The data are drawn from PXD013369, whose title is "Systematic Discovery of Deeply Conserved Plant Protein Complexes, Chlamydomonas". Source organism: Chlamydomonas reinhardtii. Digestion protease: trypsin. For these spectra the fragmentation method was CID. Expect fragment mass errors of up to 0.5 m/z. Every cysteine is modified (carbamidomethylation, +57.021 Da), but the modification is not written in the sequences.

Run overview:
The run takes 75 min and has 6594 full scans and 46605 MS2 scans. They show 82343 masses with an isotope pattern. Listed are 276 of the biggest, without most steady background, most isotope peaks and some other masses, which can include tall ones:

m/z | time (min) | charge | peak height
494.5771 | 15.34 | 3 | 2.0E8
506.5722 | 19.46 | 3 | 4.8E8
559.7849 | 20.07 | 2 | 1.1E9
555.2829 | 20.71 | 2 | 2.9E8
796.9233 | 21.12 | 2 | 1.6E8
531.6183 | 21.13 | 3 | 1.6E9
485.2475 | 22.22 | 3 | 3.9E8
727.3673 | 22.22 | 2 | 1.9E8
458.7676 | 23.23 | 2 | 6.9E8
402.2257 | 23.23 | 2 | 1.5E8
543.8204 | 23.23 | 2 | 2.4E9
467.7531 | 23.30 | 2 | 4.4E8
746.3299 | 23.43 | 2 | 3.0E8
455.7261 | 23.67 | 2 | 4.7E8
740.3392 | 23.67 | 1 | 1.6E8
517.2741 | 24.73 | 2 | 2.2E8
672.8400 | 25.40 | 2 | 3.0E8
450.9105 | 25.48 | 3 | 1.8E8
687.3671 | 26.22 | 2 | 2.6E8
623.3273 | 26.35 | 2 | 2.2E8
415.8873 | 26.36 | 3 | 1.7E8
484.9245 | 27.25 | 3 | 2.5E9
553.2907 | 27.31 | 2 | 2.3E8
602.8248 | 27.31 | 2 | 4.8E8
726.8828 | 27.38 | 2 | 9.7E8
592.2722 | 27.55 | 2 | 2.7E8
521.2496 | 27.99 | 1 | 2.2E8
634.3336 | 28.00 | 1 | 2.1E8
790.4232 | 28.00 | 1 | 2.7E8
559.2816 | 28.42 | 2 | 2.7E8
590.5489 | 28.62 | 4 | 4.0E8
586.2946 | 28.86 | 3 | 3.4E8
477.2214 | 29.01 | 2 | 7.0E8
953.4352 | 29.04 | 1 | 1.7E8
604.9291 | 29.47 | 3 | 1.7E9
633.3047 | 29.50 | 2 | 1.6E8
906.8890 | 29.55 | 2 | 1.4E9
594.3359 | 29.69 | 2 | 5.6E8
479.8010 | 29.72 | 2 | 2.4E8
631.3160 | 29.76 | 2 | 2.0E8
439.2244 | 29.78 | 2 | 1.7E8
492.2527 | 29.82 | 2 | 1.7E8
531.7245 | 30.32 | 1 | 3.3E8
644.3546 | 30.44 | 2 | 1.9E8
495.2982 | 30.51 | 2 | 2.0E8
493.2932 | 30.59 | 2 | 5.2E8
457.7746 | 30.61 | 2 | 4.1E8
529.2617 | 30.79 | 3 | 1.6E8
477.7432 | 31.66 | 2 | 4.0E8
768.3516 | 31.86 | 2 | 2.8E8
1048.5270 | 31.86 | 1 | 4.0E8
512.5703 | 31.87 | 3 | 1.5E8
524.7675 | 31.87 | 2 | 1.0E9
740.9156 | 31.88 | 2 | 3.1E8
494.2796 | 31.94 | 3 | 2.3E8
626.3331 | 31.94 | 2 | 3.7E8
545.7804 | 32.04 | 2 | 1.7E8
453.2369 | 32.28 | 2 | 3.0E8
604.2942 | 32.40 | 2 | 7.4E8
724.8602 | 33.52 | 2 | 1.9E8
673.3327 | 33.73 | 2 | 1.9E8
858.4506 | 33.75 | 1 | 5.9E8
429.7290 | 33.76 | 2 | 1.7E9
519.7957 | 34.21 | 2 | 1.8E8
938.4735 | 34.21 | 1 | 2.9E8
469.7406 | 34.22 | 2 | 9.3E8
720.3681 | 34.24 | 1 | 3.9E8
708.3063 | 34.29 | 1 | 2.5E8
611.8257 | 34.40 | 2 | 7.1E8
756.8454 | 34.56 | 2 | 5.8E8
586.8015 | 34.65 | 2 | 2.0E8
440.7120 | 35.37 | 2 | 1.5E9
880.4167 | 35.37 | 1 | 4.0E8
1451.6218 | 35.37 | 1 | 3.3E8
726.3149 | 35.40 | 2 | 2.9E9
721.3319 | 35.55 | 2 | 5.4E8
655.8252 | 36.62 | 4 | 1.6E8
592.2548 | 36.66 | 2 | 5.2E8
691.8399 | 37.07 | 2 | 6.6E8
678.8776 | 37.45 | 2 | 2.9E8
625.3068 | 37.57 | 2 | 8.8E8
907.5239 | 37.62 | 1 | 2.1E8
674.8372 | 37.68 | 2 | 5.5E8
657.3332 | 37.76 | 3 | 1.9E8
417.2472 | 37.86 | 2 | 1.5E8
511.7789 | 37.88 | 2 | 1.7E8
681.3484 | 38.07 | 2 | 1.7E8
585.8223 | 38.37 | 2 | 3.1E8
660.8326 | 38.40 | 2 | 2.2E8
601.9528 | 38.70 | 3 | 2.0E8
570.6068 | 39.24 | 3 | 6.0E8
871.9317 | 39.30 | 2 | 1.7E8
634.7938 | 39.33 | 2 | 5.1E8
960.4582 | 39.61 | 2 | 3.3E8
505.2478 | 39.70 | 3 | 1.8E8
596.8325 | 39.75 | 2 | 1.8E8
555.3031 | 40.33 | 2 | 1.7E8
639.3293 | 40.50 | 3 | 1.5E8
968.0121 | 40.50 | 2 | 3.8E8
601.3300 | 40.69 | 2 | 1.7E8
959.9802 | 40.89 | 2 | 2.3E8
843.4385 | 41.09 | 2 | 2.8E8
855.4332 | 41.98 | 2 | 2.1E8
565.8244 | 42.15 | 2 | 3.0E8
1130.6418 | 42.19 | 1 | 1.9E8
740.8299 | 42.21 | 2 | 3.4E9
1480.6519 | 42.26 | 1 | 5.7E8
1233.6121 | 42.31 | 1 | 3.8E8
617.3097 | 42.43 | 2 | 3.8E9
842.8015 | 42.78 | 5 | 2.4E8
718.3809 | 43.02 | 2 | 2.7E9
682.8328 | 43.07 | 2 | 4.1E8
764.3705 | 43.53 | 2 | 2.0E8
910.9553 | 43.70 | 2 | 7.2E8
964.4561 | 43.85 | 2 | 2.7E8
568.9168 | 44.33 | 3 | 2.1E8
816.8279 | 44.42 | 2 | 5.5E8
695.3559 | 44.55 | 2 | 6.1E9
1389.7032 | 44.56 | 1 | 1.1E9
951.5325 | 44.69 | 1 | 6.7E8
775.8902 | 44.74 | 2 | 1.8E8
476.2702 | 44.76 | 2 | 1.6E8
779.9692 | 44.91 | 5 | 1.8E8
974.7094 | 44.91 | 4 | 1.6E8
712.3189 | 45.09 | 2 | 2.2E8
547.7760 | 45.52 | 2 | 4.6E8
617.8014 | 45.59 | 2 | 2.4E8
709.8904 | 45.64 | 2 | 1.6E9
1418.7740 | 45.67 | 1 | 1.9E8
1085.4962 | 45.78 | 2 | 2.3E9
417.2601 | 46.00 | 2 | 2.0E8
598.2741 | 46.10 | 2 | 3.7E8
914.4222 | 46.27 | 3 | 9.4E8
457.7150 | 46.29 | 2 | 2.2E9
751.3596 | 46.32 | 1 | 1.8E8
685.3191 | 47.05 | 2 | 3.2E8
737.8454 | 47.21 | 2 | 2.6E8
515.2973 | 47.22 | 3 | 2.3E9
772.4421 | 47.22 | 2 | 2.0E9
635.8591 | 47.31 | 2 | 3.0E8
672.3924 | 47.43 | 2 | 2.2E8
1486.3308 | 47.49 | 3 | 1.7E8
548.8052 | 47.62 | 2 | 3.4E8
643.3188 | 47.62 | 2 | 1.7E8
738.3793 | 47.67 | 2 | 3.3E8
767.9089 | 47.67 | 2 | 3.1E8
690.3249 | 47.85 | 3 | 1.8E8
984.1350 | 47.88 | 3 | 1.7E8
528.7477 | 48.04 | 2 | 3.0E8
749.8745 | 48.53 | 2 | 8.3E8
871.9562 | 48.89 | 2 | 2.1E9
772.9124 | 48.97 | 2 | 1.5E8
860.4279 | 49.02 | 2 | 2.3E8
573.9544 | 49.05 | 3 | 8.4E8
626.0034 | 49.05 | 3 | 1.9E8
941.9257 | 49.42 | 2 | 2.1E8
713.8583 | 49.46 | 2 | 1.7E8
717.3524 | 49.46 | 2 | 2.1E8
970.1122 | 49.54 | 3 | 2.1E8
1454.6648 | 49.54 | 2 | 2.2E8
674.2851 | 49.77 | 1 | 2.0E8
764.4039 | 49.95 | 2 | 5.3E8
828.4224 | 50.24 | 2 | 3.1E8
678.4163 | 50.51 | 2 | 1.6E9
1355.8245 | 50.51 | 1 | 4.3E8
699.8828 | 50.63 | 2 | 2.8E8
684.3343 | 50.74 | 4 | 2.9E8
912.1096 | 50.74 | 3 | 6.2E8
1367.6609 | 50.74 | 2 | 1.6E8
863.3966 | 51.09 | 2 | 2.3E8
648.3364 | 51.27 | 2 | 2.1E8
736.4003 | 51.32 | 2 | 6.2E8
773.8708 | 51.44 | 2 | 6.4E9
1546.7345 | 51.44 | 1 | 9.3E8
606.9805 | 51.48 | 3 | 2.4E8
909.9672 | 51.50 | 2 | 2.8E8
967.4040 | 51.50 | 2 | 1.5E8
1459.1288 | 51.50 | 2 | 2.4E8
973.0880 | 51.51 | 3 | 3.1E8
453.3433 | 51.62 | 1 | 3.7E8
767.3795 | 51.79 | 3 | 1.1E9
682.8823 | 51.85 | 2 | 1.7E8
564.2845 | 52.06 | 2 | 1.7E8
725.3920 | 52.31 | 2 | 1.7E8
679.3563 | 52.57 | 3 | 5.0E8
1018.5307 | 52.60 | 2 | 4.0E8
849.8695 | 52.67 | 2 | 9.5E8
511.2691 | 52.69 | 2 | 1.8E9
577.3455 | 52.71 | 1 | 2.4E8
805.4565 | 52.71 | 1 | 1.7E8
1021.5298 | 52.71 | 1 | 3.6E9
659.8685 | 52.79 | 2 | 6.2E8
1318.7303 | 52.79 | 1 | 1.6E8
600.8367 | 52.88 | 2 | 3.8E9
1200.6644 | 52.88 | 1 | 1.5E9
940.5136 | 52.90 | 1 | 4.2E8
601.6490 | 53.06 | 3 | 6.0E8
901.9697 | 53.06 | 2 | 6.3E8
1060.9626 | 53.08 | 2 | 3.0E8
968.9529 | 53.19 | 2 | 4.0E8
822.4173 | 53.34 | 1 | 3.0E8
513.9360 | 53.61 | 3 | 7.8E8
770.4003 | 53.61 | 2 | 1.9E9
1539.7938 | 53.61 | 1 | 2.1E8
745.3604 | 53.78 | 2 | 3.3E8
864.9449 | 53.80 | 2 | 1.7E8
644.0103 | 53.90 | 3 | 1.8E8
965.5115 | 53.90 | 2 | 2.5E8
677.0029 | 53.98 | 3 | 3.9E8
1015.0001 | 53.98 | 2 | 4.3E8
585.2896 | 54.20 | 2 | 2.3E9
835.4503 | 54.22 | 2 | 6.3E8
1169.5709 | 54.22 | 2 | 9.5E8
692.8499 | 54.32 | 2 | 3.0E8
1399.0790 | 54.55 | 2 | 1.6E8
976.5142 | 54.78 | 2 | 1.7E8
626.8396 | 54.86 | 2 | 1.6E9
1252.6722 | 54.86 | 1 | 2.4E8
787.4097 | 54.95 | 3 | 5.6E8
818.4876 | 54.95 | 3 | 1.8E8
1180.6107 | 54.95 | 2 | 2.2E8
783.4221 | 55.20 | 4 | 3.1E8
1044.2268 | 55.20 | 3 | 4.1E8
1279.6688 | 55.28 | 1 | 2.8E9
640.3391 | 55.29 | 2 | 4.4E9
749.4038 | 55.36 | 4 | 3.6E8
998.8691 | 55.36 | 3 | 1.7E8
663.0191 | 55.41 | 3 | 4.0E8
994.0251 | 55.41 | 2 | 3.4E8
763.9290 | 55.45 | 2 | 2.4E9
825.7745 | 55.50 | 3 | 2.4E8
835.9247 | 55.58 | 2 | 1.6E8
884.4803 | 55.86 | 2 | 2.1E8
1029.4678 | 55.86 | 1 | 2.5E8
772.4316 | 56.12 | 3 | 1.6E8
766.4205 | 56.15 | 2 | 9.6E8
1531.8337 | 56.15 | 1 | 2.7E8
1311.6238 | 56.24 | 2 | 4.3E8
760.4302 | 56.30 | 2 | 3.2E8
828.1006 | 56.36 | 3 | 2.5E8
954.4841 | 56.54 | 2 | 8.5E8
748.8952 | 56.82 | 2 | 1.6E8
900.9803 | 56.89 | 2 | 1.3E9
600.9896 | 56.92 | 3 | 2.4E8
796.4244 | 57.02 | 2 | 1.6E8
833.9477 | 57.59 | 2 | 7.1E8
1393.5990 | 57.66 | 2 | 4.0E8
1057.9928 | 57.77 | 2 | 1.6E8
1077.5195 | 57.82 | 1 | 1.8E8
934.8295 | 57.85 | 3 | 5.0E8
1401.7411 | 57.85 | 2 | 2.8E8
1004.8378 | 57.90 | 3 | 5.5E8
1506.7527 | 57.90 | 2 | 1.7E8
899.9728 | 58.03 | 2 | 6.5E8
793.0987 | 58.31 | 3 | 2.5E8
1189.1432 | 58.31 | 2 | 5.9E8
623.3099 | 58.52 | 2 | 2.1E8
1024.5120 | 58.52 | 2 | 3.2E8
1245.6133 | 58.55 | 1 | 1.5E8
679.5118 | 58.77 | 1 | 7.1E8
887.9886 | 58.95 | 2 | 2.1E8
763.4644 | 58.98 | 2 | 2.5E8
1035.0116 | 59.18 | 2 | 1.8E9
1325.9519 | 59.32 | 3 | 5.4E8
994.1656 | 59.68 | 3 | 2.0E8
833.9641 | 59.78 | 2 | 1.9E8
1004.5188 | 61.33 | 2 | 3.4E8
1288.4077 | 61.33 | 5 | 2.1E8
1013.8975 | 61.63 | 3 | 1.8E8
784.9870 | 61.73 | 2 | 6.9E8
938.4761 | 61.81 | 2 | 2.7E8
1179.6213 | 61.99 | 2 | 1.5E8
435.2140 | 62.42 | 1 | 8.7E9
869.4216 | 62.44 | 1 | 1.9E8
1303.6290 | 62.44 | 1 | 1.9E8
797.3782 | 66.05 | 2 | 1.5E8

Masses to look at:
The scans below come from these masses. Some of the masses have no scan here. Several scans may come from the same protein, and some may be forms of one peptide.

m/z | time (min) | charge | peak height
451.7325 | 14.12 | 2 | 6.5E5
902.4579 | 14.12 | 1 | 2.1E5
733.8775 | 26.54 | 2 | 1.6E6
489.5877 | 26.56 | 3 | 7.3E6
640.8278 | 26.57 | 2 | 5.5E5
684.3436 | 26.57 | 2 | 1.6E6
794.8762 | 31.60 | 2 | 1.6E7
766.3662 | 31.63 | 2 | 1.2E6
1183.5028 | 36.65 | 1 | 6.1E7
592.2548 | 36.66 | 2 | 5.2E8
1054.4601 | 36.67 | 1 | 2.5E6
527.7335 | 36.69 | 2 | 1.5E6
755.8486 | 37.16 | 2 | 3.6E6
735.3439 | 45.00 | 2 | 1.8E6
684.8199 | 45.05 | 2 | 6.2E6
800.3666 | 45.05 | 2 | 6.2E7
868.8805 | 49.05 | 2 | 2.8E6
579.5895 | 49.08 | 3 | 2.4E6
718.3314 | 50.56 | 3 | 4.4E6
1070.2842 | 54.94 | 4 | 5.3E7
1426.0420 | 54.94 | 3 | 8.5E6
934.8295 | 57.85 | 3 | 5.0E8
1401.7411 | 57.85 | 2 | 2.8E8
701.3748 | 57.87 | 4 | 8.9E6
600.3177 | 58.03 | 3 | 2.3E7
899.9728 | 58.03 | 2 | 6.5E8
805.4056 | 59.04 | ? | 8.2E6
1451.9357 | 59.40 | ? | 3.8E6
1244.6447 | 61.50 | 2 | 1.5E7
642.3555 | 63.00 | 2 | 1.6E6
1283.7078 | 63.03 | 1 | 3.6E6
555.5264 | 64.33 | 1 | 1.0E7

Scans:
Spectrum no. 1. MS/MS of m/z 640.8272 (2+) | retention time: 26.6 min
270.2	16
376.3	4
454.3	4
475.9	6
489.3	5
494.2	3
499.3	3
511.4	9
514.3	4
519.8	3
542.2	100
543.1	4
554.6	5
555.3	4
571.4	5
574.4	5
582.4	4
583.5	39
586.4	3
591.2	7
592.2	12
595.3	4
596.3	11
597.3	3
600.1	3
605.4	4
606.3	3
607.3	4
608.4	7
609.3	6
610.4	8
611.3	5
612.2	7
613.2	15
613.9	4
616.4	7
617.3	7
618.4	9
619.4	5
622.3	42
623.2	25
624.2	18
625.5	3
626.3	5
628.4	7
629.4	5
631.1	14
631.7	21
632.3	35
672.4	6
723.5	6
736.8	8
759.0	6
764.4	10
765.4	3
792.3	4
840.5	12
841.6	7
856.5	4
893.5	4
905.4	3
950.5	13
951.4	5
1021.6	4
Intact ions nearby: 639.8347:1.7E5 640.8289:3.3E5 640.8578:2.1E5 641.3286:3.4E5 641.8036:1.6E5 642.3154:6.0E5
Sequence: DGSAGEFKLTAGK - 99%
Explained peaks:
- y_4, 376.3
- y_5, 489.3
- y_7, 764.4
- y_8, 893.5
- y_9, 950.5
- y_10, 1021.6
- y_10++, 511.4
- y_12++, 583.5
- b_8, 792.3
- b_9, 905.4
- b_6-H2O, 499.3
- parent-H2O++, 631.7
- y_7 isotope, 765.4
- y_9 isotope, 951.4

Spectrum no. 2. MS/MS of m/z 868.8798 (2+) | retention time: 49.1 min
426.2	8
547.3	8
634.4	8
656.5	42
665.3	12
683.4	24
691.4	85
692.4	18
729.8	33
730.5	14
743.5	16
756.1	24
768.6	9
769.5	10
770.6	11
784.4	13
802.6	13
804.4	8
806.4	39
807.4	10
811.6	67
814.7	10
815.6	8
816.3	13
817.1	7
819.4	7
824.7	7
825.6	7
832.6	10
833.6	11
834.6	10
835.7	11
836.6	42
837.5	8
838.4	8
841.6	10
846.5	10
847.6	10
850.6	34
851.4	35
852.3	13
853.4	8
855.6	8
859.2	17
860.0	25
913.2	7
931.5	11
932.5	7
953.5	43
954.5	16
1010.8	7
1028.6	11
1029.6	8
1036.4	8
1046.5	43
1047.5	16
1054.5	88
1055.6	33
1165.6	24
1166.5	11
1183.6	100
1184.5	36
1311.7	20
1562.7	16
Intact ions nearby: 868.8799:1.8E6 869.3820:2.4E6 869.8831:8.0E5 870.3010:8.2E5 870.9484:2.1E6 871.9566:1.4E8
Sequence: DYFKETFDGSWADR - 99%
Explained peaks:
- y_4, 547.3
- y_5, 634.4
- y_6, 691.4
- y_7, 806.4
- y_8, 953.5
- y_9, 1054.5
- y_10, 1183.6
- y_11, 1311.7
- y_11++, 656.5
- y_12++, 729.8
- y_13++, 811.6
- b_3, 426.2
- b_5, 683.4
- b_6, 784.4
- b_7, 931.5
- b_8, 1046.5
- b_13, 1562.7
- y_9-H2O, 1036.4
- y_10-H2O, 1165.6
- y_13-H2O++, 802.6
- b_5-H2O, 665.3
- parent-H2O++, 860.0
- y_6 isotope, 692.4
- y_7 isotope, 807.4
- b_7 isotope, 932.5
- y_8 isotope, 954.5
- b_8 isotope, 1047.5
- y_9 isotope, 1055.6
- y_10 isotope, 1184.5

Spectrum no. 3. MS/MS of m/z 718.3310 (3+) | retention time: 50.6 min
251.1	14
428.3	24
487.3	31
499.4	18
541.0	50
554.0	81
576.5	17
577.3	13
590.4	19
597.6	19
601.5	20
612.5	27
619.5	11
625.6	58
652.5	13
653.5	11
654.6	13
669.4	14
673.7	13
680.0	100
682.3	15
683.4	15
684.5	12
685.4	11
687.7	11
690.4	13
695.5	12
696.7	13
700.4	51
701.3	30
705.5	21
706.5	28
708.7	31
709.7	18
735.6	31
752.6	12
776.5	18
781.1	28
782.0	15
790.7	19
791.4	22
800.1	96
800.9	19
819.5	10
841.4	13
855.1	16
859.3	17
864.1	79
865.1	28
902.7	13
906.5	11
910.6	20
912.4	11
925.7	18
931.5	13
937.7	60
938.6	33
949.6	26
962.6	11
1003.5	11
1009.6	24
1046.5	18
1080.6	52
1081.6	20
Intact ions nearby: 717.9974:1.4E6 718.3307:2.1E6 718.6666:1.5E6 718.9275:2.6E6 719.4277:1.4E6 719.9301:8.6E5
Sequence: DYFKETFDGSWADRWTK via the M+1 peak - 99%
Explained peaks:
- y_4, 590.4
- y_5, 705.5
- y_6, 776.5
- y_7, 962.6
- y_9++, 554.0
- y_12++, 735.6
- y_13++, 800.1
- y_14++, 864.1
- y_14+++, 576.5
- y_15++, 937.7
- y_15+++, 625.6
- b_7, 931.5
- b_8, 1046.5
- b_16++, 1003.5
- a_2, 251.1
- y_16+++ or b_11-H2O++, 680.0

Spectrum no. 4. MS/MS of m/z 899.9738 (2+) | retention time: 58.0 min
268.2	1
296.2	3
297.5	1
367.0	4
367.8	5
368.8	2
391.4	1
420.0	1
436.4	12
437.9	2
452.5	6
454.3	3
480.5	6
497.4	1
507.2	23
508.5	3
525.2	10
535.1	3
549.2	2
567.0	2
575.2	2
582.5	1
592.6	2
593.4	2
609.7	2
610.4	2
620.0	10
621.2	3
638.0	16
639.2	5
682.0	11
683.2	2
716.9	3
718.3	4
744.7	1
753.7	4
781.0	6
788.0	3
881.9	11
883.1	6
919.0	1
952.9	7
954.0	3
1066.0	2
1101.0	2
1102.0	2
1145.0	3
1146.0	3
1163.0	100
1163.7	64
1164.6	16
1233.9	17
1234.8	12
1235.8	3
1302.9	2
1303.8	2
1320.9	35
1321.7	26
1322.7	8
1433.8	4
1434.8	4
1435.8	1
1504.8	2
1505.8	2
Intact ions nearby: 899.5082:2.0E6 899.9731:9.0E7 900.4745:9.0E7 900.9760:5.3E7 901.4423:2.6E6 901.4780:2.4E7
Sequence: FFAISAPLATVFDNTGK - 99%
Explained peaks:
- y_11, 1163.0
- y_12, 1233.9
- y_13, 1320.9
- y_14, 1433.8
- y_15, 1504.8
- b_11-H2O, 1101.0
- b_11-H2O isotope, 1102.0
- y_12 isotope, 1234.8
- y_13 isotope, 1321.7
- y_14 isotope, 1434.8
- y_15 isotope, 1505.8

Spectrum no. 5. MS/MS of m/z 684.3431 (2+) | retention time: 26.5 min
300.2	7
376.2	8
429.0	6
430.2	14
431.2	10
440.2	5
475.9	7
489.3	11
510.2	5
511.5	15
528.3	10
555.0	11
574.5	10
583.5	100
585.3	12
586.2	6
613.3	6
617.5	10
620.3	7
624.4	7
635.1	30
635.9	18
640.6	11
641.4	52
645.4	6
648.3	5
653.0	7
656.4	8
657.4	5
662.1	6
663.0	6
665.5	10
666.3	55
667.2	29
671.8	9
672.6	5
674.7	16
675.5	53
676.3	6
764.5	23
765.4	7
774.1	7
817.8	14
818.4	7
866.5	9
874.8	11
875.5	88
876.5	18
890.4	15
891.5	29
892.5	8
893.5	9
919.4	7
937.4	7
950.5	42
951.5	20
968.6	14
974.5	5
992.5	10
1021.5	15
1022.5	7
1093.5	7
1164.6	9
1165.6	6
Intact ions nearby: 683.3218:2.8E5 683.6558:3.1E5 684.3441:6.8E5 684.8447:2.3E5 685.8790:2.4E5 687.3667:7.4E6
Against scan 1, this peptide measures about 87.03 Da heavier. The two peak together, so the shorter may have broken off the longer in the ion source. Recurring here: that scan's y_4, y_5, y_7, y_8, y_9, y_10, y_10++ and y_12++. Shifted by that mass: that scan's b_9 to 992.5 (b_10 here).
Sequence: SDGSAGEFKLTAGK - 99%
Explained peaks:
- y_4, 376.2
- y_5, 489.3
- y_6, 617.5
- y_7, 764.5
- y_8, 893.5
- y_9, 950.5
- y_9++, 475.9
- y_10, 1021.5
- y_10++, 511.5
- y_11++, 555.0
- y_12++, 583.5
- b_10, 992.5
- b_11, 1093.5
- b_12, 1164.6
- b_10-H2O, 974.5
- parent-H2O++, 675.5
- y_7 isotope, 765.4
- y_9 isotope, 951.5
- y_10 isotope, 1022.5

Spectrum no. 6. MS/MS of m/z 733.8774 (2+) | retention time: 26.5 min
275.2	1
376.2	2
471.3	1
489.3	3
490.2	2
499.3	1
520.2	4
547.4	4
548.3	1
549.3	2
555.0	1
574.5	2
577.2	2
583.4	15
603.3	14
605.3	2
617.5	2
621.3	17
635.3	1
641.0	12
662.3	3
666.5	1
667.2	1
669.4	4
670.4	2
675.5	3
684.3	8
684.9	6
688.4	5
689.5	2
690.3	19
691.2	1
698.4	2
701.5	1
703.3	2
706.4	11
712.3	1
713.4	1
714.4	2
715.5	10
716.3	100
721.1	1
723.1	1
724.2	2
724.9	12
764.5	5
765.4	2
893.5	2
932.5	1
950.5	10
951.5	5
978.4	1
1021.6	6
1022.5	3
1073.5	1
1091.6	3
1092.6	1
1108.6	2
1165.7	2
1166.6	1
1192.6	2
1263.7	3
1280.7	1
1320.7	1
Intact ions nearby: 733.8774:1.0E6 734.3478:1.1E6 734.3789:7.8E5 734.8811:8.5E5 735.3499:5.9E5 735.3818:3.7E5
Compared with scan 5, this peptide measures about 99.07 Da heavier. The two peak together, so the shorter may have broken off the longer in the ion source. Shared peaks include scan 5's y_4, y_5, y_6, y_7, y_8, y_9, y_10 and y_12++. Shifted by that mass: that scan's b_11 to 1192.6 (b_12 here).
Sequence: VSDGSAGEFKLTAGK - 99%
Explained peaks:
- y_4, 376.2
- y_5, 489.3
- y_6, 617.5
- y_7, 764.5
- y_8, 893.5
- y_9, 950.5
- y_10, 1021.6
- y_12++, 583.4
- y_13++, 641.0
- y_14++, 684.3
- b_8, 703.3
- b_12, 1192.6
- b_14, 1320.7
- parent-H2O++, 724.9
- y_7 isotope, 765.4
- y_9 isotope, 951.5
- y_10 isotope, 1022.5

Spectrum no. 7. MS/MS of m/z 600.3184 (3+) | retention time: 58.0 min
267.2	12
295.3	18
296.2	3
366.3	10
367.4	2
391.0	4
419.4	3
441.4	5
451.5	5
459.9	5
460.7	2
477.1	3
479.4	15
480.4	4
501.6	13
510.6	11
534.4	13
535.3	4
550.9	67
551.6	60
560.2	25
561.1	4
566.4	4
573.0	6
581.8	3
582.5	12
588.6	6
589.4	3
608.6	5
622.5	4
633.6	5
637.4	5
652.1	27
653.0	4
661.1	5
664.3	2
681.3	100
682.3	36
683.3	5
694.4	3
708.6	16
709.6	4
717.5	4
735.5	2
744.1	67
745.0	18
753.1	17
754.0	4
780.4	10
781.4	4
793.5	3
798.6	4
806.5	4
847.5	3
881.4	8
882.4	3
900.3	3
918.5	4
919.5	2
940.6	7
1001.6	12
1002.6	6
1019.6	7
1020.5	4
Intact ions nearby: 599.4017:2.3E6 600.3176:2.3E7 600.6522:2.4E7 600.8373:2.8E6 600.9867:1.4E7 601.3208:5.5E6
Sequence: FFAISAPLATVFDNTGK - 99%
Explained peaks:
- y_4, 419.4
- y_5, 534.4
- y_6, 681.3
- y_7, 780.4
- y_8, 881.4
- y_8++, 441.4
- y_13++, 661.1
- y_15++, 753.1
- b_2, 295.3
- b_3, 366.3
- b_4, 479.4
- b_5, 566.4
- b_6, 637.4
- b_8, 847.5
- b_9, 918.5
- b_10, 1019.6
- b_10++, 510.6
- b_11++, 560.2
- y_13-H2O++, 652.1
- y_14-H2O++, 708.6
- y_15-H2O++, 744.1
- b_10-H2O, 1001.6
- b_10-H2O++, 501.6
- b_11-H2O++, 550.9
- a_2, 267.2
- b_3 isotope, 367.4
- b_4 isotope, 480.4
- y_5 isotope, 535.3
- y_6 isotope, 682.3
- y_7 isotope, 781.4
- y_8 isotope, 882.4
- b_9 isotope, 919.5
- b_10-H2O isotope, 1002.6
- b_10 isotope, 1020.5

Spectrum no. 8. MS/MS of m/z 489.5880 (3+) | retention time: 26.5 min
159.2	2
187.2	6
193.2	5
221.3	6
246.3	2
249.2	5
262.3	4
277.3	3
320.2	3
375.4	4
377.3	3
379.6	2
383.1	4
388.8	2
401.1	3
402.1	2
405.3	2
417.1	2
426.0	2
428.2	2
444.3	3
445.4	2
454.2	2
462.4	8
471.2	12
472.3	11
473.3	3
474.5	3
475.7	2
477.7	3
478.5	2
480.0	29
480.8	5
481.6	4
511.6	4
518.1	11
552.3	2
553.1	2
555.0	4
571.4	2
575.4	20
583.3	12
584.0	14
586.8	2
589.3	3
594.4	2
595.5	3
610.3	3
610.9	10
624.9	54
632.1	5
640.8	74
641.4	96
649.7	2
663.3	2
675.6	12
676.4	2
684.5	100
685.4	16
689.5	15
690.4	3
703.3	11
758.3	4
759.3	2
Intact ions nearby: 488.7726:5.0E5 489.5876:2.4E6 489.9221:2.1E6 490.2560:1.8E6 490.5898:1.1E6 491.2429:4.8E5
Same neutral mass as scan 6, in a different charge state and at about the same time. Recurring here: scan 6's b_8, y_12++, y_13++ and y_14++.
Sequence: VSDGSAGEFKLTAGK - 99%
Explained peaks:
- y_11++, 555.0
- y_12++, 583.3
- y_13++, 640.8
- y_14++, 684.5
- b_8, 703.3
- y_5-H2O, 471.2
- y_14-H2O++, 675.6
- a_2, 159.2

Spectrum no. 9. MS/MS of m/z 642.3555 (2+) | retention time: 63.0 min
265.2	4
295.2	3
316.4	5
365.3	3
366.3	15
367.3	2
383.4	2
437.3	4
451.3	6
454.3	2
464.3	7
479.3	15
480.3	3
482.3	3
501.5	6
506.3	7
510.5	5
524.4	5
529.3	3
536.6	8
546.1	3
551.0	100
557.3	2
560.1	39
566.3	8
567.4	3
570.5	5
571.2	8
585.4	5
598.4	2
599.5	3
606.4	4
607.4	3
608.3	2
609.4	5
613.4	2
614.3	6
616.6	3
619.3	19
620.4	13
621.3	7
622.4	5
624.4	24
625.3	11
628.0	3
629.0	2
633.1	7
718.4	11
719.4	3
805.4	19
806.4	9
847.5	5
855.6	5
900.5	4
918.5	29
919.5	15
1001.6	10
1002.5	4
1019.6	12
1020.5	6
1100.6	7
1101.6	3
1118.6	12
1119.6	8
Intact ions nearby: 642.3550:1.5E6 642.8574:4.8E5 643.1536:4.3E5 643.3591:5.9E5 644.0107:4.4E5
Relative to scan 7, this peptide measures about 515.24 Da lighter. The peaks in common include that scan's b_2, b_4, b_5, b_8 and b_10. Moved by the same mass: that scan's y_7 to 265.2 (y_2 here).
Sequence: FFAISAPLATVF - 99%
Explained peaks:
- y_2, 265.2
- y_4, 437.3
- y_7, 718.4
- y_8, 805.4
- b_2, 295.2
- b_4, 479.3
- b_5, 566.3
- b_8, 847.5
- b_10, 1019.6
- b_11, 1118.6
- b_6-H2O, 619.3
- b_10-H2O, 1001.6
- b_11-H2O, 1100.6
- a_4, 451.3
- a_6, 609.4
- y_3 or b_3, 366.3
- y_9 or b_9, 918.5
- b_4 isotope, 480.3
- b_5 isotope, 567.4
- y_7 isotope, 719.4
- y_8 isotope, 806.4
- b_10-H2O isotope, 1002.5
- b_10 isotope, 1020.5
- b_11-H2O isotope, 1101.6
- b_11 isotope, 1119.6

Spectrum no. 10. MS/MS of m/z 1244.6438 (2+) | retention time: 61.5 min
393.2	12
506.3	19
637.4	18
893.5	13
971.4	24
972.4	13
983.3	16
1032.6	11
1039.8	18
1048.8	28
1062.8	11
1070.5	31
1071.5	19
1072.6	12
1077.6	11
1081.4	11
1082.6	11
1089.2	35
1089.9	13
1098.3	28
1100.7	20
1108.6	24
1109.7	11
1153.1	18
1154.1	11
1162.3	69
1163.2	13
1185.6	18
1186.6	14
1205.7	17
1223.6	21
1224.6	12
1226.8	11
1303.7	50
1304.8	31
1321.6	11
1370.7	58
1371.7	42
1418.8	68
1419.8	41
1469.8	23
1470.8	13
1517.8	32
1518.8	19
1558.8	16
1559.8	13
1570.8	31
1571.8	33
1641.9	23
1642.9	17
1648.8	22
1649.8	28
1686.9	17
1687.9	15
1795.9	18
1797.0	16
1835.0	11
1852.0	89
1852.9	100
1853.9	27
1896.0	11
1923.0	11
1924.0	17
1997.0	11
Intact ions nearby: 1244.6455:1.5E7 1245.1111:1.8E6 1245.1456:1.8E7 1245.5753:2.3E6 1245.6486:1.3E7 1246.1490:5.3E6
Compared with scan 7, this peptide measures about 689.34 Da heavier. Recurring here: that scan's b_6. Shifted by that mass: scan 7's y_4 to 1108.6 (y_10 here), y_5 to 1223.6 (y_11 here), y_6 to 1370.7 (y_12 here), y_7 to 1469.8 (y_13 here), y_8 to 1570.8 (y_14 here).
Sequence: FFAISAPLATVFDNTGKDTVVQF - 99%
Explained peaks:
- y_3, 393.2
- y_8, 893.5
- y_10, 1108.6
- y_11, 1223.6
- y_12, 1370.7
- y_13, 1469.8
- y_14, 1570.8
- y_15, 1641.9
- y_17, 1852.0
- y_18, 1923.0
- b_6, 637.4
- b_18, 1896.0
- b_19, 1997.0
- b_20++, 1048.8
- y_11-H2O, 1205.7
- y_17-NH3, 1835.0
- b_11-H2O, 1100.7
- b_22++ or y_22-H2O++, 1162.3
- y_10 isotope, 1109.7
- y_11 isotope, 1224.6
- y_12 isotope, 1371.7
- y_13 isotope, 1470.8
- y_14 isotope, 1571.8
- y_15 isotope, 1642.9
- y_17 isotope, 1852.9

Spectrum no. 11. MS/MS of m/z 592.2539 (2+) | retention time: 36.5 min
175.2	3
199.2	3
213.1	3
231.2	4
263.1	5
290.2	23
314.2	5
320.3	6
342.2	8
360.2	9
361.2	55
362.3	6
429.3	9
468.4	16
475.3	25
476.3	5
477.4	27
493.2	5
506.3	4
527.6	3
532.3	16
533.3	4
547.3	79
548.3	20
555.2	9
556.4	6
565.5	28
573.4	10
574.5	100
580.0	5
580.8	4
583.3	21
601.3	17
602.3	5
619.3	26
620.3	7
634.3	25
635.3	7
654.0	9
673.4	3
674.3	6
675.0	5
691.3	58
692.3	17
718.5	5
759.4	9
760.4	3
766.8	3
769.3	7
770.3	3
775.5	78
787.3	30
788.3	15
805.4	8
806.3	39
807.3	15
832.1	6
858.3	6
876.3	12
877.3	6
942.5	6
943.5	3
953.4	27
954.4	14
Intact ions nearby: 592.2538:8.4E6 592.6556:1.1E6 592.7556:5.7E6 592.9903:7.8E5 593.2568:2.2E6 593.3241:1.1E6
Relative to scan 2, this peptide measures about 553.25 Da lighter. The peaks in common include that scan's y_4, y_5, y_6, y_7 and y_8. Shifted by that mass: scan 2's b_6 to 231.2 (b_2 here), b_8 to 493.2 (b_4 here).
Sequence: ETFDGSWADR - 99%
Explained peaks:
- y_1, 175.2
- y_2, 290.2
- y_3, 361.2
- y_4, 547.3
- y_5, 634.3
- y_6, 691.3
- y_7, 806.3
- y_8, 953.4
- y_8++, 477.4
- b_2, 231.2
- b_4, 493.2
- y_6-H2O, 673.4
- y_6-NH3, 674.3
- y_8-H2O++, 468.4
- b_2-H2O, 213.1
- b_3-H2O, 360.2
- b_4-H2O, 475.3
- b_5-H2O, 532.3
- b_6-H2O, 619.3
- b_7-H2O, 805.4
- b_8-H2O, 876.3
- parent-H2O++, 583.3
- y_3 isotope, 362.3
- b_4-H2O isotope, 476.3
- b_5-H2O isotope, 533.3
- y_4 isotope, 548.3
- b_6-H2O isotope, 620.3
- y_5 isotope, 635.3
- y_6 isotope, 692.3
- y_7 isotope, 807.3
- b_8-H2O isotope, 877.3
- y_8 isotope, 954.4

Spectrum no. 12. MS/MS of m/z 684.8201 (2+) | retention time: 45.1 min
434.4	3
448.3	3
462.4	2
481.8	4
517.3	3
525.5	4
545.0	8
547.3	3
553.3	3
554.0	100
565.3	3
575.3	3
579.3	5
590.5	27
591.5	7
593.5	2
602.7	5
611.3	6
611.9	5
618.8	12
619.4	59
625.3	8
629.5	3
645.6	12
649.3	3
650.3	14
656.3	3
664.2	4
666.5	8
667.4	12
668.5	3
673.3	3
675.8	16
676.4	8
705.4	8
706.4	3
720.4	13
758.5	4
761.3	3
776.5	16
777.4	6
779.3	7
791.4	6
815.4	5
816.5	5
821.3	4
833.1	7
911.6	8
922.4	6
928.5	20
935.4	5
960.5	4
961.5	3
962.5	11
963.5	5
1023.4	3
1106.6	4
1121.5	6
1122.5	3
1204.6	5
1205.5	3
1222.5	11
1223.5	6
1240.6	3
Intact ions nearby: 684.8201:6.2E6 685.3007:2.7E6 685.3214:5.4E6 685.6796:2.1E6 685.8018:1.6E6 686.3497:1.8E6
Sequence: FDGSWADRWTK - 99%
Explained peaks:
- y_4, 590.5
- y_5, 705.4
- y_6, 776.5
- y_7, 962.5
- y_7++, 481.8
- y_9, 1106.6
- y_9++, 554.0
- b_6, 664.2
- b_7, 779.3
- b_8, 935.4
- b_9, 1121.5
- b_10, 1222.5
- y_6-H2O, 758.5
- b_5-H2O, 575.3
- b_7-H2O, 761.3
- parent-H2O++, 675.8
- y_4 isotope, 591.5
- y_5 isotope, 706.4
- y_6 isotope, 777.4
- y_7 isotope, 963.5
- b_9 isotope, 1122.5
- b_10 isotope, 1223.5

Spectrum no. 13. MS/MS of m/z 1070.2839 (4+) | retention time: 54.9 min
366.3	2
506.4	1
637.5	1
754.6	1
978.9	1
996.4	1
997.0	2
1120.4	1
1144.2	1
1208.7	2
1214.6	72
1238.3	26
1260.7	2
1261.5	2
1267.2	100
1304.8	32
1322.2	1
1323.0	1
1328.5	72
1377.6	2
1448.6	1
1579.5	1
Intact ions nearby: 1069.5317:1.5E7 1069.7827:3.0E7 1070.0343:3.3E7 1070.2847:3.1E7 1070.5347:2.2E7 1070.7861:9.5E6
Sequence: FFAISAPLATVFDNTGKDTVVQFSVKHEQDLDCGGGYIK via the M+3 peak - 55%; alternatively none of these - 45%
Explained peaks:
- b_3, 366.3
- b_6, 637.5
- y_11-NH3, 1208.7

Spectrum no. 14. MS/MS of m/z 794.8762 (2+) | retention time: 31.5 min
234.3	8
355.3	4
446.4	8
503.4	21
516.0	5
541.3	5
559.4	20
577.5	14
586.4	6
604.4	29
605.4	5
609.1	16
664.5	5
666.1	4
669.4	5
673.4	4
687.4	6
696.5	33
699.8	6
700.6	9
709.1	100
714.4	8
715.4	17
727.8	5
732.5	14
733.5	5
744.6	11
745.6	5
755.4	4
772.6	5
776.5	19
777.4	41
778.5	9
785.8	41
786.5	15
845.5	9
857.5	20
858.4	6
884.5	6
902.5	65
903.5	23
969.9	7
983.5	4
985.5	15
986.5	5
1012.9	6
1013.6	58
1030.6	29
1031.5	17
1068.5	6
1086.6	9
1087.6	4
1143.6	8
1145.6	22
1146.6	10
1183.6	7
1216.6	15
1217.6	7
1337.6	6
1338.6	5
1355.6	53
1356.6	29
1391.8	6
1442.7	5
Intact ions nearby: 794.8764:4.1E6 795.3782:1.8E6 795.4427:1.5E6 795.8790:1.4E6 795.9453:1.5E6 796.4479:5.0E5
Sequence: GDAEADKGIQTGPDSK - 99%
Explained peaks:
- y_2, 234.3
- y_4, 446.4
- y_5, 503.4
- y_6, 604.4
- y_7, 732.5
- y_8, 845.5
- y_9, 902.5
- y_10, 1030.6
- y_10++, 516.0
- y_11, 1145.6
- y_12, 1216.6
- y_12++, 609.1
- y_13++, 673.4
- y_14++, 709.1
- b_6, 559.4
- b_7, 687.4
- b_9, 857.5
- b_10, 985.5
- b_11, 1086.6
- b_12, 1143.6
- b_14, 1355.6
- b_15, 1442.7
- y_6-H2O, 586.4
- y_7-H2O, 714.4
- y_7-NH3, 715.4
- y_9-H2O, 884.5
- y_10-NH3, 1013.6
- b_4-H2O, 355.3
- b_6-H2O, 541.3
- b_7-H2O, 669.4
- b_11-H2O, 1068.5
- b_14-H2O, 1337.6
- parent-H2O++, 785.8
- y_6 isotope, 605.4
- y_7 isotope, 733.5
- b_9 isotope, 858.4
- y_9 isotope, 903.5
- b_10 isotope, 986.5
- y_10 isotope, 1031.5
- b_11 isotope, 1087.6
- y_11 isotope, 1146.6
- y_12 isotope, 1217.6
- b_14 isotope, 1356.6

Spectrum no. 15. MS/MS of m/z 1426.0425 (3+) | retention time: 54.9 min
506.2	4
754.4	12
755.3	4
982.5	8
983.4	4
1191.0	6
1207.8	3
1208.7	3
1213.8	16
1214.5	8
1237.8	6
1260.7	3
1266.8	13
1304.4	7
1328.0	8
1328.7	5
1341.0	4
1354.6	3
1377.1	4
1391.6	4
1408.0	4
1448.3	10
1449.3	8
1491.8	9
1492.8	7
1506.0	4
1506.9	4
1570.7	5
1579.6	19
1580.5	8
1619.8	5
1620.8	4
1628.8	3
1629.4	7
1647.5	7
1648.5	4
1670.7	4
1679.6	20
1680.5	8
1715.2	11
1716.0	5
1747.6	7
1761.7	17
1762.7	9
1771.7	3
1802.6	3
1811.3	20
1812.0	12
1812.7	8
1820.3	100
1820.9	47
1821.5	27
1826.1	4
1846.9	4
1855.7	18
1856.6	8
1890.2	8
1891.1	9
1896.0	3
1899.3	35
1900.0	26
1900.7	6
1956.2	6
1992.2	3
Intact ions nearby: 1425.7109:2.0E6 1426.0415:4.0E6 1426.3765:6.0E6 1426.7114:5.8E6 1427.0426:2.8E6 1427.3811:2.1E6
Sequence: FFAISAPLATVFDNTGKDTVVQ(+0.98)FSVKHEQDLDCGGGYIK - 40%; alternatively FFAISAPLATVFDNTGKDTVVQFSVKHEQDLDCGGGYIK via the M+1 peak - 25%; alternatively FFAISAPLATVFDN(+0.98)TGKDTVVQFSVKHEQDLDCGGGYIK - 15%; alternatively FFAISAPLATVFDNTGKDTVVQFSVKHEQ(+0.98)DLDCGGGYIK - 10%
Either deamidation, or the instrument picked a heavier isotope.
Explained peaks (best match):
- y_7, 754.4
- y_9, 982.5
- y_12, 1354.6
- y_13, 1491.8
- y_14, 1619.8
- y_21++, 1191.0
- y_25++, 1391.6
- y_28++, 1579.6
- y_29++, 1629.4
- y_30++, 1679.6
- y_31++, 1715.2
- y_33++, 1820.3
- y_34++, 1855.7
- y_36++, 1956.2
- b_18, 1896.0
- b_32++, 1761.7
- y_28-H2O++, 1570.7
- y_34-H2O++, 1846.9
- y_35+++ or b_35+++, 1266.8
- y_35++ or b_35++, 1899.3
- y_7 isotope, 755.3
- y_9 isotope, 983.4
- y_13 isotope, 1492.8
- y_14 isotope, 1620.8

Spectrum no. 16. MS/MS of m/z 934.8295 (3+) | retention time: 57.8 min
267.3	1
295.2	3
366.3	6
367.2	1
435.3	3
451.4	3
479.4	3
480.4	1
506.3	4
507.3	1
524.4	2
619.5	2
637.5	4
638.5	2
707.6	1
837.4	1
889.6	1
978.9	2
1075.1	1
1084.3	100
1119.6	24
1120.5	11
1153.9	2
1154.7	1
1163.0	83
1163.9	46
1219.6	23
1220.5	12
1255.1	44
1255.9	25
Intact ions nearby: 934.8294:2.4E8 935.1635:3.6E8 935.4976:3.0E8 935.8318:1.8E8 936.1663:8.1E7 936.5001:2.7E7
Compared with scan 7, this peptide measures about 1003.53 Da heavier. Recurring here: that scan's b_2, b_3, b_4 and b_6. Moved by the same mass, divided by the ion's charge: scan 7's y_13++ to 1163.0 (y_22++ here), y_15++ to 1255.1 (y_24++ here).
Sequence: FFAISAPLATVFDNTGKDTVVQFSVK - 90%
Explained peaks:
- y_21++, 1119.6
- y_22++, 1163.0
- y_23++, 1219.6
- y_24++, 1255.1
- b_2, 295.2
- b_3, 366.3
- b_4, 479.4
- b_6, 637.5
- b_6-H2O, 619.5
- a_4, 451.4
- b_3 isotope, 367.2
- b_6 isotope, 638.5

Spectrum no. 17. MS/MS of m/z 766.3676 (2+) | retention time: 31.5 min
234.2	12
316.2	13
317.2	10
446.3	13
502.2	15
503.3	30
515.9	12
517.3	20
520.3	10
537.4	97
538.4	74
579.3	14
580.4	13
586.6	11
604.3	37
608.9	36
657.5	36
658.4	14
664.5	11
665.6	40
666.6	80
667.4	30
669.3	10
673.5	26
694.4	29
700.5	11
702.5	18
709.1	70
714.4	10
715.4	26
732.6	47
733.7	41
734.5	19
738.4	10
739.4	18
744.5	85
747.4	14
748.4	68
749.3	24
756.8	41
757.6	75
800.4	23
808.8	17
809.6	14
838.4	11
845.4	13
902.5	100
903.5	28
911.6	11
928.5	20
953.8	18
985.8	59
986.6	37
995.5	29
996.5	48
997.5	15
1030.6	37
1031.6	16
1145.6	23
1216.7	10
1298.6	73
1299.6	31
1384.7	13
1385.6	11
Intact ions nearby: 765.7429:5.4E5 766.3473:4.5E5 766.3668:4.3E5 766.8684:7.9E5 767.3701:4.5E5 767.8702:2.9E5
Against scan 14, the neutral mass is about 57.02 Da lighter. The two peak together, so the shorter may have broken off the longer in the ion source. Shared peaks include scan 14's y_9, y_10, y_10++, y_11, y_12, y_12++, y_13++ and y_14++. Moved by the same mass: that scan's b_6 to 502.2 (b_5 here), b_9 to 800.4 (b_8 here), b_10 to 928.5 (b_9 here), b_14 to 1298.6 (b_13 here), b_15 to 1385.6 (b_14 here).
Sequence: DAEADKGIQTGPDSK - 99%
Explained peaks:
- y_2, 234.2
- y_4, 446.3
- y_5, 503.3
- y_6, 604.3
- y_7, 732.6
- y_8, 845.4
- y_9, 902.5
- y_10, 1030.6
- y_10++, 515.9
- y_11, 1145.6
- y_12, 1216.7
- y_12++, 608.9
- y_13++, 673.5
- y_14++, 709.1
- b_3, 316.2
- b_5, 502.2
- b_8, 800.4
- b_9, 928.5
- b_13, 1298.6
- b_14, 1385.6
- y_7-H2O, 714.4
- y_7-NH3, 715.4
- y_13-H2O++, 664.5
- b_7-H2O, 669.3
- parent-H2O++, 757.6
- y_9 isotope, 903.5
- y_10 isotope, 1031.6
- b_13 isotope, 1299.6

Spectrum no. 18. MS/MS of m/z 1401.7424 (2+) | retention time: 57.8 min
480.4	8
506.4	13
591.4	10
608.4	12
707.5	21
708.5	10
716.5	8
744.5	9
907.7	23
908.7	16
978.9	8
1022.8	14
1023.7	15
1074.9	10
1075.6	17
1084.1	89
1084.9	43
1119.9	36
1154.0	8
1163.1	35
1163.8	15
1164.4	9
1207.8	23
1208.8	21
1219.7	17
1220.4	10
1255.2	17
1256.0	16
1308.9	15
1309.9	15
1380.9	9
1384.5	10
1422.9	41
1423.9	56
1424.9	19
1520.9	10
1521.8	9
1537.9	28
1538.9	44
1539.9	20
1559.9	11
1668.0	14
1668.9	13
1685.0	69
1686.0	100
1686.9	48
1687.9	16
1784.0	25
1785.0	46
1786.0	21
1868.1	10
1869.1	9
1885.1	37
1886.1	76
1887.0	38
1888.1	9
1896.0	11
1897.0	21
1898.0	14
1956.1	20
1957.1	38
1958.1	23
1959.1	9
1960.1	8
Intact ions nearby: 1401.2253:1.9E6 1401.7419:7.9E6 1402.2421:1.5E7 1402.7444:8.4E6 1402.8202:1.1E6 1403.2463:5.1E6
Compared with scan 10, this peptide measures about 314.20 Da heavier. Recurring here: scan 10's b_18. Shifted by that mass: that scan's y_3 to 707.5 (y_6 here), y_8 to 1207.8 (y_11 here), y_10 to 1422.9 (y_13 here), y_11 to 1537.9 (y_14 here), y_12 to 1685.0 (y_15 here).
Sequence: FFAISAPLATVFDNTGKDTVVQFSVK - 99%
Explained peaks:
- y_4, 480.4
- y_5, 608.4
- y_6, 707.5
- y_8, 907.7
- y_9, 1022.8
- y_11, 1207.8
- y_12, 1308.9
- y_13, 1422.9
- y_14, 1537.9
- y_15, 1685.0
- y_16, 1784.0
- y_17, 1885.1
- y_18, 1956.1
- y_18++, 978.9
- b_13, 1380.9
- b_18, 1896.0
- y_5-NH3, 591.4
- y_14-NH3, 1520.9
- y_15-NH3, 1668.0
- y_20-H2O++, 1074.9
- b_7-H2O, 716.5
- y_17-NH3 or a_18, 1868.1
- y_6 isotope, 708.5
- y_8 isotope, 908.7
- y_11 isotope, 1208.8
- y_12 isotope, 1309.9
- y_14-NH3 isotope, 1521.8
- y_15-NH3 isotope, 1668.9

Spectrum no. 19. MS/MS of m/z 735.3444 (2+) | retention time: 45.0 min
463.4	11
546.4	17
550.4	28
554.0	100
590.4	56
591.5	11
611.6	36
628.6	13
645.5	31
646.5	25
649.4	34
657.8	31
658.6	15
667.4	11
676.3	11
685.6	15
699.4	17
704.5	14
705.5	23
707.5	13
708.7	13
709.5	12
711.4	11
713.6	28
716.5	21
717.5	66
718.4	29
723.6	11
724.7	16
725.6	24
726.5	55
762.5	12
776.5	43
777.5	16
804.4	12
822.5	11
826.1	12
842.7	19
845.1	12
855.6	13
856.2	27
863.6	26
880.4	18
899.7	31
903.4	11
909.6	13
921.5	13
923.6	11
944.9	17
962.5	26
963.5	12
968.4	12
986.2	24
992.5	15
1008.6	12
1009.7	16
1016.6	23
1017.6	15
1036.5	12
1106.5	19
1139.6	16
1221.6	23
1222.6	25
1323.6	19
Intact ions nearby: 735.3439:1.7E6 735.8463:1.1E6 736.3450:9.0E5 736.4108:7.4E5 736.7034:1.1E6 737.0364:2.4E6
Compared with scan 12, the neutral mass is about 101.05 Da heavier. Recurring here: scan 12's y_4, y_5, y_6, y_7, y_9 and y_9++. Shifted by that mass: that scan's b_7 to 880.4 (b_8 here), b_8 to 1036.5 (b_9 here), b_9 to 1222.6 (b_10 here), b_10 to 1323.6 (b_11 here).
Sequence: TFDGSWADRWTK - 99%
Explained peaks:
- y_4, 590.4
- y_5, 705.5
- y_6, 776.5
- y_7, 962.5
- y_9, 1106.5
- y_9++, 554.0
- y_10, 1221.6
- y_10++, 611.6
- b_8, 880.4
- b_9, 1036.5
- b_10, 1222.6
- b_11, 1323.6
- b_6-H2O, 676.3
- a_9, 1008.6
- parent-H2O++, 726.5
- y_4 isotope, 591.5
- y_6 isotope, 777.5
- y_7 isotope, 963.5

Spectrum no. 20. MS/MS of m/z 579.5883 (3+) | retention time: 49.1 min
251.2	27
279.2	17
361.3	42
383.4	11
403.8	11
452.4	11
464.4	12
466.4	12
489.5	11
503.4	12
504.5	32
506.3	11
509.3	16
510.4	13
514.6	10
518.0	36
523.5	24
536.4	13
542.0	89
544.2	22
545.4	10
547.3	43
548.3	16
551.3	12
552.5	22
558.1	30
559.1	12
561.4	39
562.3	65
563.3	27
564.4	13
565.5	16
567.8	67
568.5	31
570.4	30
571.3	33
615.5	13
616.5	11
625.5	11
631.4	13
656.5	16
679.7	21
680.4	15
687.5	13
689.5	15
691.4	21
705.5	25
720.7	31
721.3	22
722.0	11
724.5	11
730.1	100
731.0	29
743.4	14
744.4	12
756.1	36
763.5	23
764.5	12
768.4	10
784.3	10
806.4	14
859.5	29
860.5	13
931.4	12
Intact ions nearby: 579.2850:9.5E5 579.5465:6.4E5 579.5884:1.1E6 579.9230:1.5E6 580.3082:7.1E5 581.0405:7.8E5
The same neutral mass as scan 2, in a different charge state and at about the same time. Shared peaks include scan 2's b_6, b_7, y_4, y_6, y_7, y_11++ and y_12++.
Sequence: DYFKETFDGSWADR - 99%
Explained peaks:
- y_3, 361.3
- y_4, 547.3
- y_6, 691.4
- y_7, 806.4
- y_7++, 403.8
- y_11++, 656.5
- y_12++, 730.1
- b_2, 279.2
- b_6, 784.3
- b_7, 931.4
- b_7++, 466.4
- b_9++, 552.5
- b_12++, 724.5
- y_4 isotope, 548.3

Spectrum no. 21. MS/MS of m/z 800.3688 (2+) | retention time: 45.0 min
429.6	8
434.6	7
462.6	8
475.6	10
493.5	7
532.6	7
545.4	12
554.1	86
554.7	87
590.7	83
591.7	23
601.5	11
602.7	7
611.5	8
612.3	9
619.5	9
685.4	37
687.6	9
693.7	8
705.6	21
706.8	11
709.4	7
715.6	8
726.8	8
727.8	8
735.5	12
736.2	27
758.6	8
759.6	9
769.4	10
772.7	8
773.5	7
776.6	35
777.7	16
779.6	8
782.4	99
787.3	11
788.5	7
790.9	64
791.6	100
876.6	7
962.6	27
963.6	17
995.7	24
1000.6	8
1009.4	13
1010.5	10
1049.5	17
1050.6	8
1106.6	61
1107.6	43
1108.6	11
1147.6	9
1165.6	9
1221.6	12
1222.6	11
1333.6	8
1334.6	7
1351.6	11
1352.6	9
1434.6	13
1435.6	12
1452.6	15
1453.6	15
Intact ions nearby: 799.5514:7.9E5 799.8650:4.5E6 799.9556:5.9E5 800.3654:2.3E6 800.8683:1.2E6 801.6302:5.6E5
Sequence: ETFDGSWADRWTK via the M+1 peak - 99%
Explained peaks:
- y_3, 434.6
- y_4, 590.7
- y_5, 705.6
- y_6, 776.6
- y_7, 962.6
- y_8, 1049.5
- y_9, 1106.6
- y_9++, 554.1
- y_10, 1221.6
- y_10++, 611.5
- y_12++, 735.5
- b_9, 1009.4
- b_10, 1165.6
- b_11, 1351.6
- b_12, 1452.6
- b_8-H2O, 876.6
- b_10-H2O, 1147.6
- b_11-H2O, 1333.6
- b_12-H2O, 1434.6
- parent-H2O++, 790.9
- y_4 isotope, 591.7
- y_6 isotope, 777.7
- y_7 isotope, 963.6
- b_9 isotope, 1010.5
- y_8 isotope, 1050.6
- y_9 isotope, 1107.6
- y_10 isotope, 1222.6
- b_11 isotope, 1352.6
- b_12-H2O isotope, 1435.6
- b_12 isotope, 1453.6

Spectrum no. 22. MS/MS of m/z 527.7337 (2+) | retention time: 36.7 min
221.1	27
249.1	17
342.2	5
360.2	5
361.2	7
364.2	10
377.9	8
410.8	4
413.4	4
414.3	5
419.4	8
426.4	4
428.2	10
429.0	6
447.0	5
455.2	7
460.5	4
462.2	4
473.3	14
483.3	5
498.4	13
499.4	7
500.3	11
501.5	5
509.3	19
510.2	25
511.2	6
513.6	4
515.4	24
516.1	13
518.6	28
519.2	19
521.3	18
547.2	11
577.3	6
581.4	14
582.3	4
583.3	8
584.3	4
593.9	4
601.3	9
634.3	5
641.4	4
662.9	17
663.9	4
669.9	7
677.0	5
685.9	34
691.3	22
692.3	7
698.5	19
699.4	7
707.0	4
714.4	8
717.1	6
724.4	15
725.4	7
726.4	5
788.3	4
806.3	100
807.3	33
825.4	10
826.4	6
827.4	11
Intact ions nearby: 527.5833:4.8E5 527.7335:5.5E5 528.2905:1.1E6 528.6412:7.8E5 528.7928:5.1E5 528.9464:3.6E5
Relative to scan 11, the neutral mass is about 129.04 Da lighter. The two peak together, so the shorter may have broken off the longer in the ion source. Shared peaks include that scan's y_3, y_4, y_5, y_6 and y_7. Shifted by that mass: that scan's b_4 to 364.2 (b_3 here).
Sequence: TFDGSWADR - 99%
Explained peaks:
- y_3, 361.2
- y_4, 547.2
- y_5, 634.3
- y_6, 691.3
- y_7, 806.3
- b_2, 249.1
- b_3, 364.2
- y_7-H2O, 788.3
- a_2, 221.1
- parent-H2O++, 518.6
- y_6 isotope, 692.3
- y_7 isotope, 807.3

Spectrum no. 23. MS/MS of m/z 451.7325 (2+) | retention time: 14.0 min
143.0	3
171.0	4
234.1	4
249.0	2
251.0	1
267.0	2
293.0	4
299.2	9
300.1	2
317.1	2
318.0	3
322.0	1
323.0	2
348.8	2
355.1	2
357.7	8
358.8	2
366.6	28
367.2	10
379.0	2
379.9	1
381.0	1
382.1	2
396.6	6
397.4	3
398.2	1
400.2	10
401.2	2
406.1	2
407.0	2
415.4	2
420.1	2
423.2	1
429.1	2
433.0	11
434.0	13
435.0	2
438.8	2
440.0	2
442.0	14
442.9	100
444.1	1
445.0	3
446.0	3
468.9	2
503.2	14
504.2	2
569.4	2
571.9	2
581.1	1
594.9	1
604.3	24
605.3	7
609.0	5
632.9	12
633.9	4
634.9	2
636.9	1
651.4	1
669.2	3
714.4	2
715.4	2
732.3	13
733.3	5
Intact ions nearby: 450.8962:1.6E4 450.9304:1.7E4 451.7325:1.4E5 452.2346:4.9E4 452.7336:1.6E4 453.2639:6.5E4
Relative to scan 17, this peptide measures about 629.27 Da lighter. Recurring here: that scan's y_2, y_5, y_6 and y_7. Moved by the same mass: that scan's b_8 to 171.0 (b_2 here), b_9 to 299.2 (b_3 here), b_13 to 669.2 (b_7 here).
Sequence: GIQTGPDSK - 99%
Explained peaks:
- y_2, 234.1
- y_5, 503.2
- y_6, 604.3
- y_7, 732.3
- y_7++, 366.6
- b_2, 171.0
- b_3, 299.2
- b_4, 400.2
- b_7, 669.2
- y_7-H2O++, 357.7
- a_2, 143.0
- parent-H2O++, 442.9
- b_4 isotope, 401.2
- y_5 isotope, 504.2
- y_6 isotope, 605.3
- y_7 isotope, 733.3

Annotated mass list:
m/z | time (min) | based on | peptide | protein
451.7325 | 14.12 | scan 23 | GIQTGPDSK | Calreticulin (Q9STD3)
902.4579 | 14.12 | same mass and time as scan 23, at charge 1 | GIQTGPDSK | Calreticulin (Q9STD3)
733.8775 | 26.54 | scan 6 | VSDGSAGEFKLTAGK | Calreticulin (Q9STD3)
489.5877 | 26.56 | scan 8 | VSDGSAGEFKLTAGK | Calreticulin (Q9STD3)
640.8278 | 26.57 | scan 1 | DGSAGEFKLTAGK | Calreticulin (Q9STD3)
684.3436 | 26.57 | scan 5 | SDGSAGEFKLTAGK | Calreticulin (Q9STD3)
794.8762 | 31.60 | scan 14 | GDAEADKGIQTGPDSK | Calreticulin (Q9STD3)
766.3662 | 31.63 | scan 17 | DAEADKGIQTGPDSK | Calreticulin (Q9STD3)
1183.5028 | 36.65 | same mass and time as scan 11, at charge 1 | ETFDGSWADR | Calreticulin (Q9STD3)
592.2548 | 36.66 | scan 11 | ETFDGSWADR | Calreticulin (Q9STD3)
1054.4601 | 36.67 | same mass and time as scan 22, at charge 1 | TFDGSWADR | Calreticulin (Q9STD3)
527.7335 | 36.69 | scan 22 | TFDGSWADR | Calreticulin (Q9STD3)
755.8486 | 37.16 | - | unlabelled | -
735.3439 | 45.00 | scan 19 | TFDGSWADRWTK | Calreticulin (Q9STD3)
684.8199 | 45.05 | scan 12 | FDGSWADRWTK | Calreticulin (Q9STD3)
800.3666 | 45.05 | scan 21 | ETFDGSWADRWTK via the M+1 peak | Calreticulin (Q9STD3)
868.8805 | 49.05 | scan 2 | DYFKETFDGSWADR | Calreticulin (Q9STD3)
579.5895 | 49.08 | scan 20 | DYFKETFDGSWADR | Calreticulin (Q9STD3)
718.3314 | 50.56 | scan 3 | DYFKETFDGSWADRWTK via the M+1 peak | Calreticulin (Q9STD3)
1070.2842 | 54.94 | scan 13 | FFAISAPLATVFDNTGKDTVVQFSVKHEQDLDCGGGYIK via the M+3 peak (uncertain) | Calreticulin (Q9STD3), if the peptide is right
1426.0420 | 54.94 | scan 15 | FFAISAPLATVFDNTGKDTVVQ(+0.98)FSVKHEQDLDCGGGYIK (uncertain) | Calreticulin (Q9STD3)
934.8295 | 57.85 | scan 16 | FFAISAPLATVFDNTGKDTVVQFSVK | Calreticulin (Q9STD3)
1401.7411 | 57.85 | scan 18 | FFAISAPLATVFDNTGKDTVVQFSVK | Calreticulin (Q9STD3)
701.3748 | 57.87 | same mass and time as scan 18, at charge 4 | FFAISAPLATVFDNTGKDTVVQFSVK | Calreticulin (Q9STD3)
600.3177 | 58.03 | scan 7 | FFAISAPLATVFDNTGK | Calreticulin (Q9STD3)
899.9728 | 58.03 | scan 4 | FFAISAPLATVFDNTGK | Calreticulin (Q9STD3)
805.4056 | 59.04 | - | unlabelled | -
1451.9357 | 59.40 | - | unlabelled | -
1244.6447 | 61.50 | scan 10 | FFAISAPLATVFDNTGKDTVVQF | Calreticulin (Q9STD3)
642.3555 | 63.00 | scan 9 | FFAISAPLATVF | Calreticulin (Q9STD3)
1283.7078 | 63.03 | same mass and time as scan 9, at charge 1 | FFAISAPLATVF | Calreticulin (Q9STD3)
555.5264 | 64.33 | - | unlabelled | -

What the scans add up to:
- Scans 1, 2, 3, 4, 5, 6, 7, 8, 9, 10, 11, 12, 14, 15, 16, 17, 18, 19, 20, 21, 22 and 23: 18 peptides of Calreticulin (Q9STD3). These scans cover residues 20-36, 41-55 and 58-112 of its 420 residues. Scan 13 may belong here too.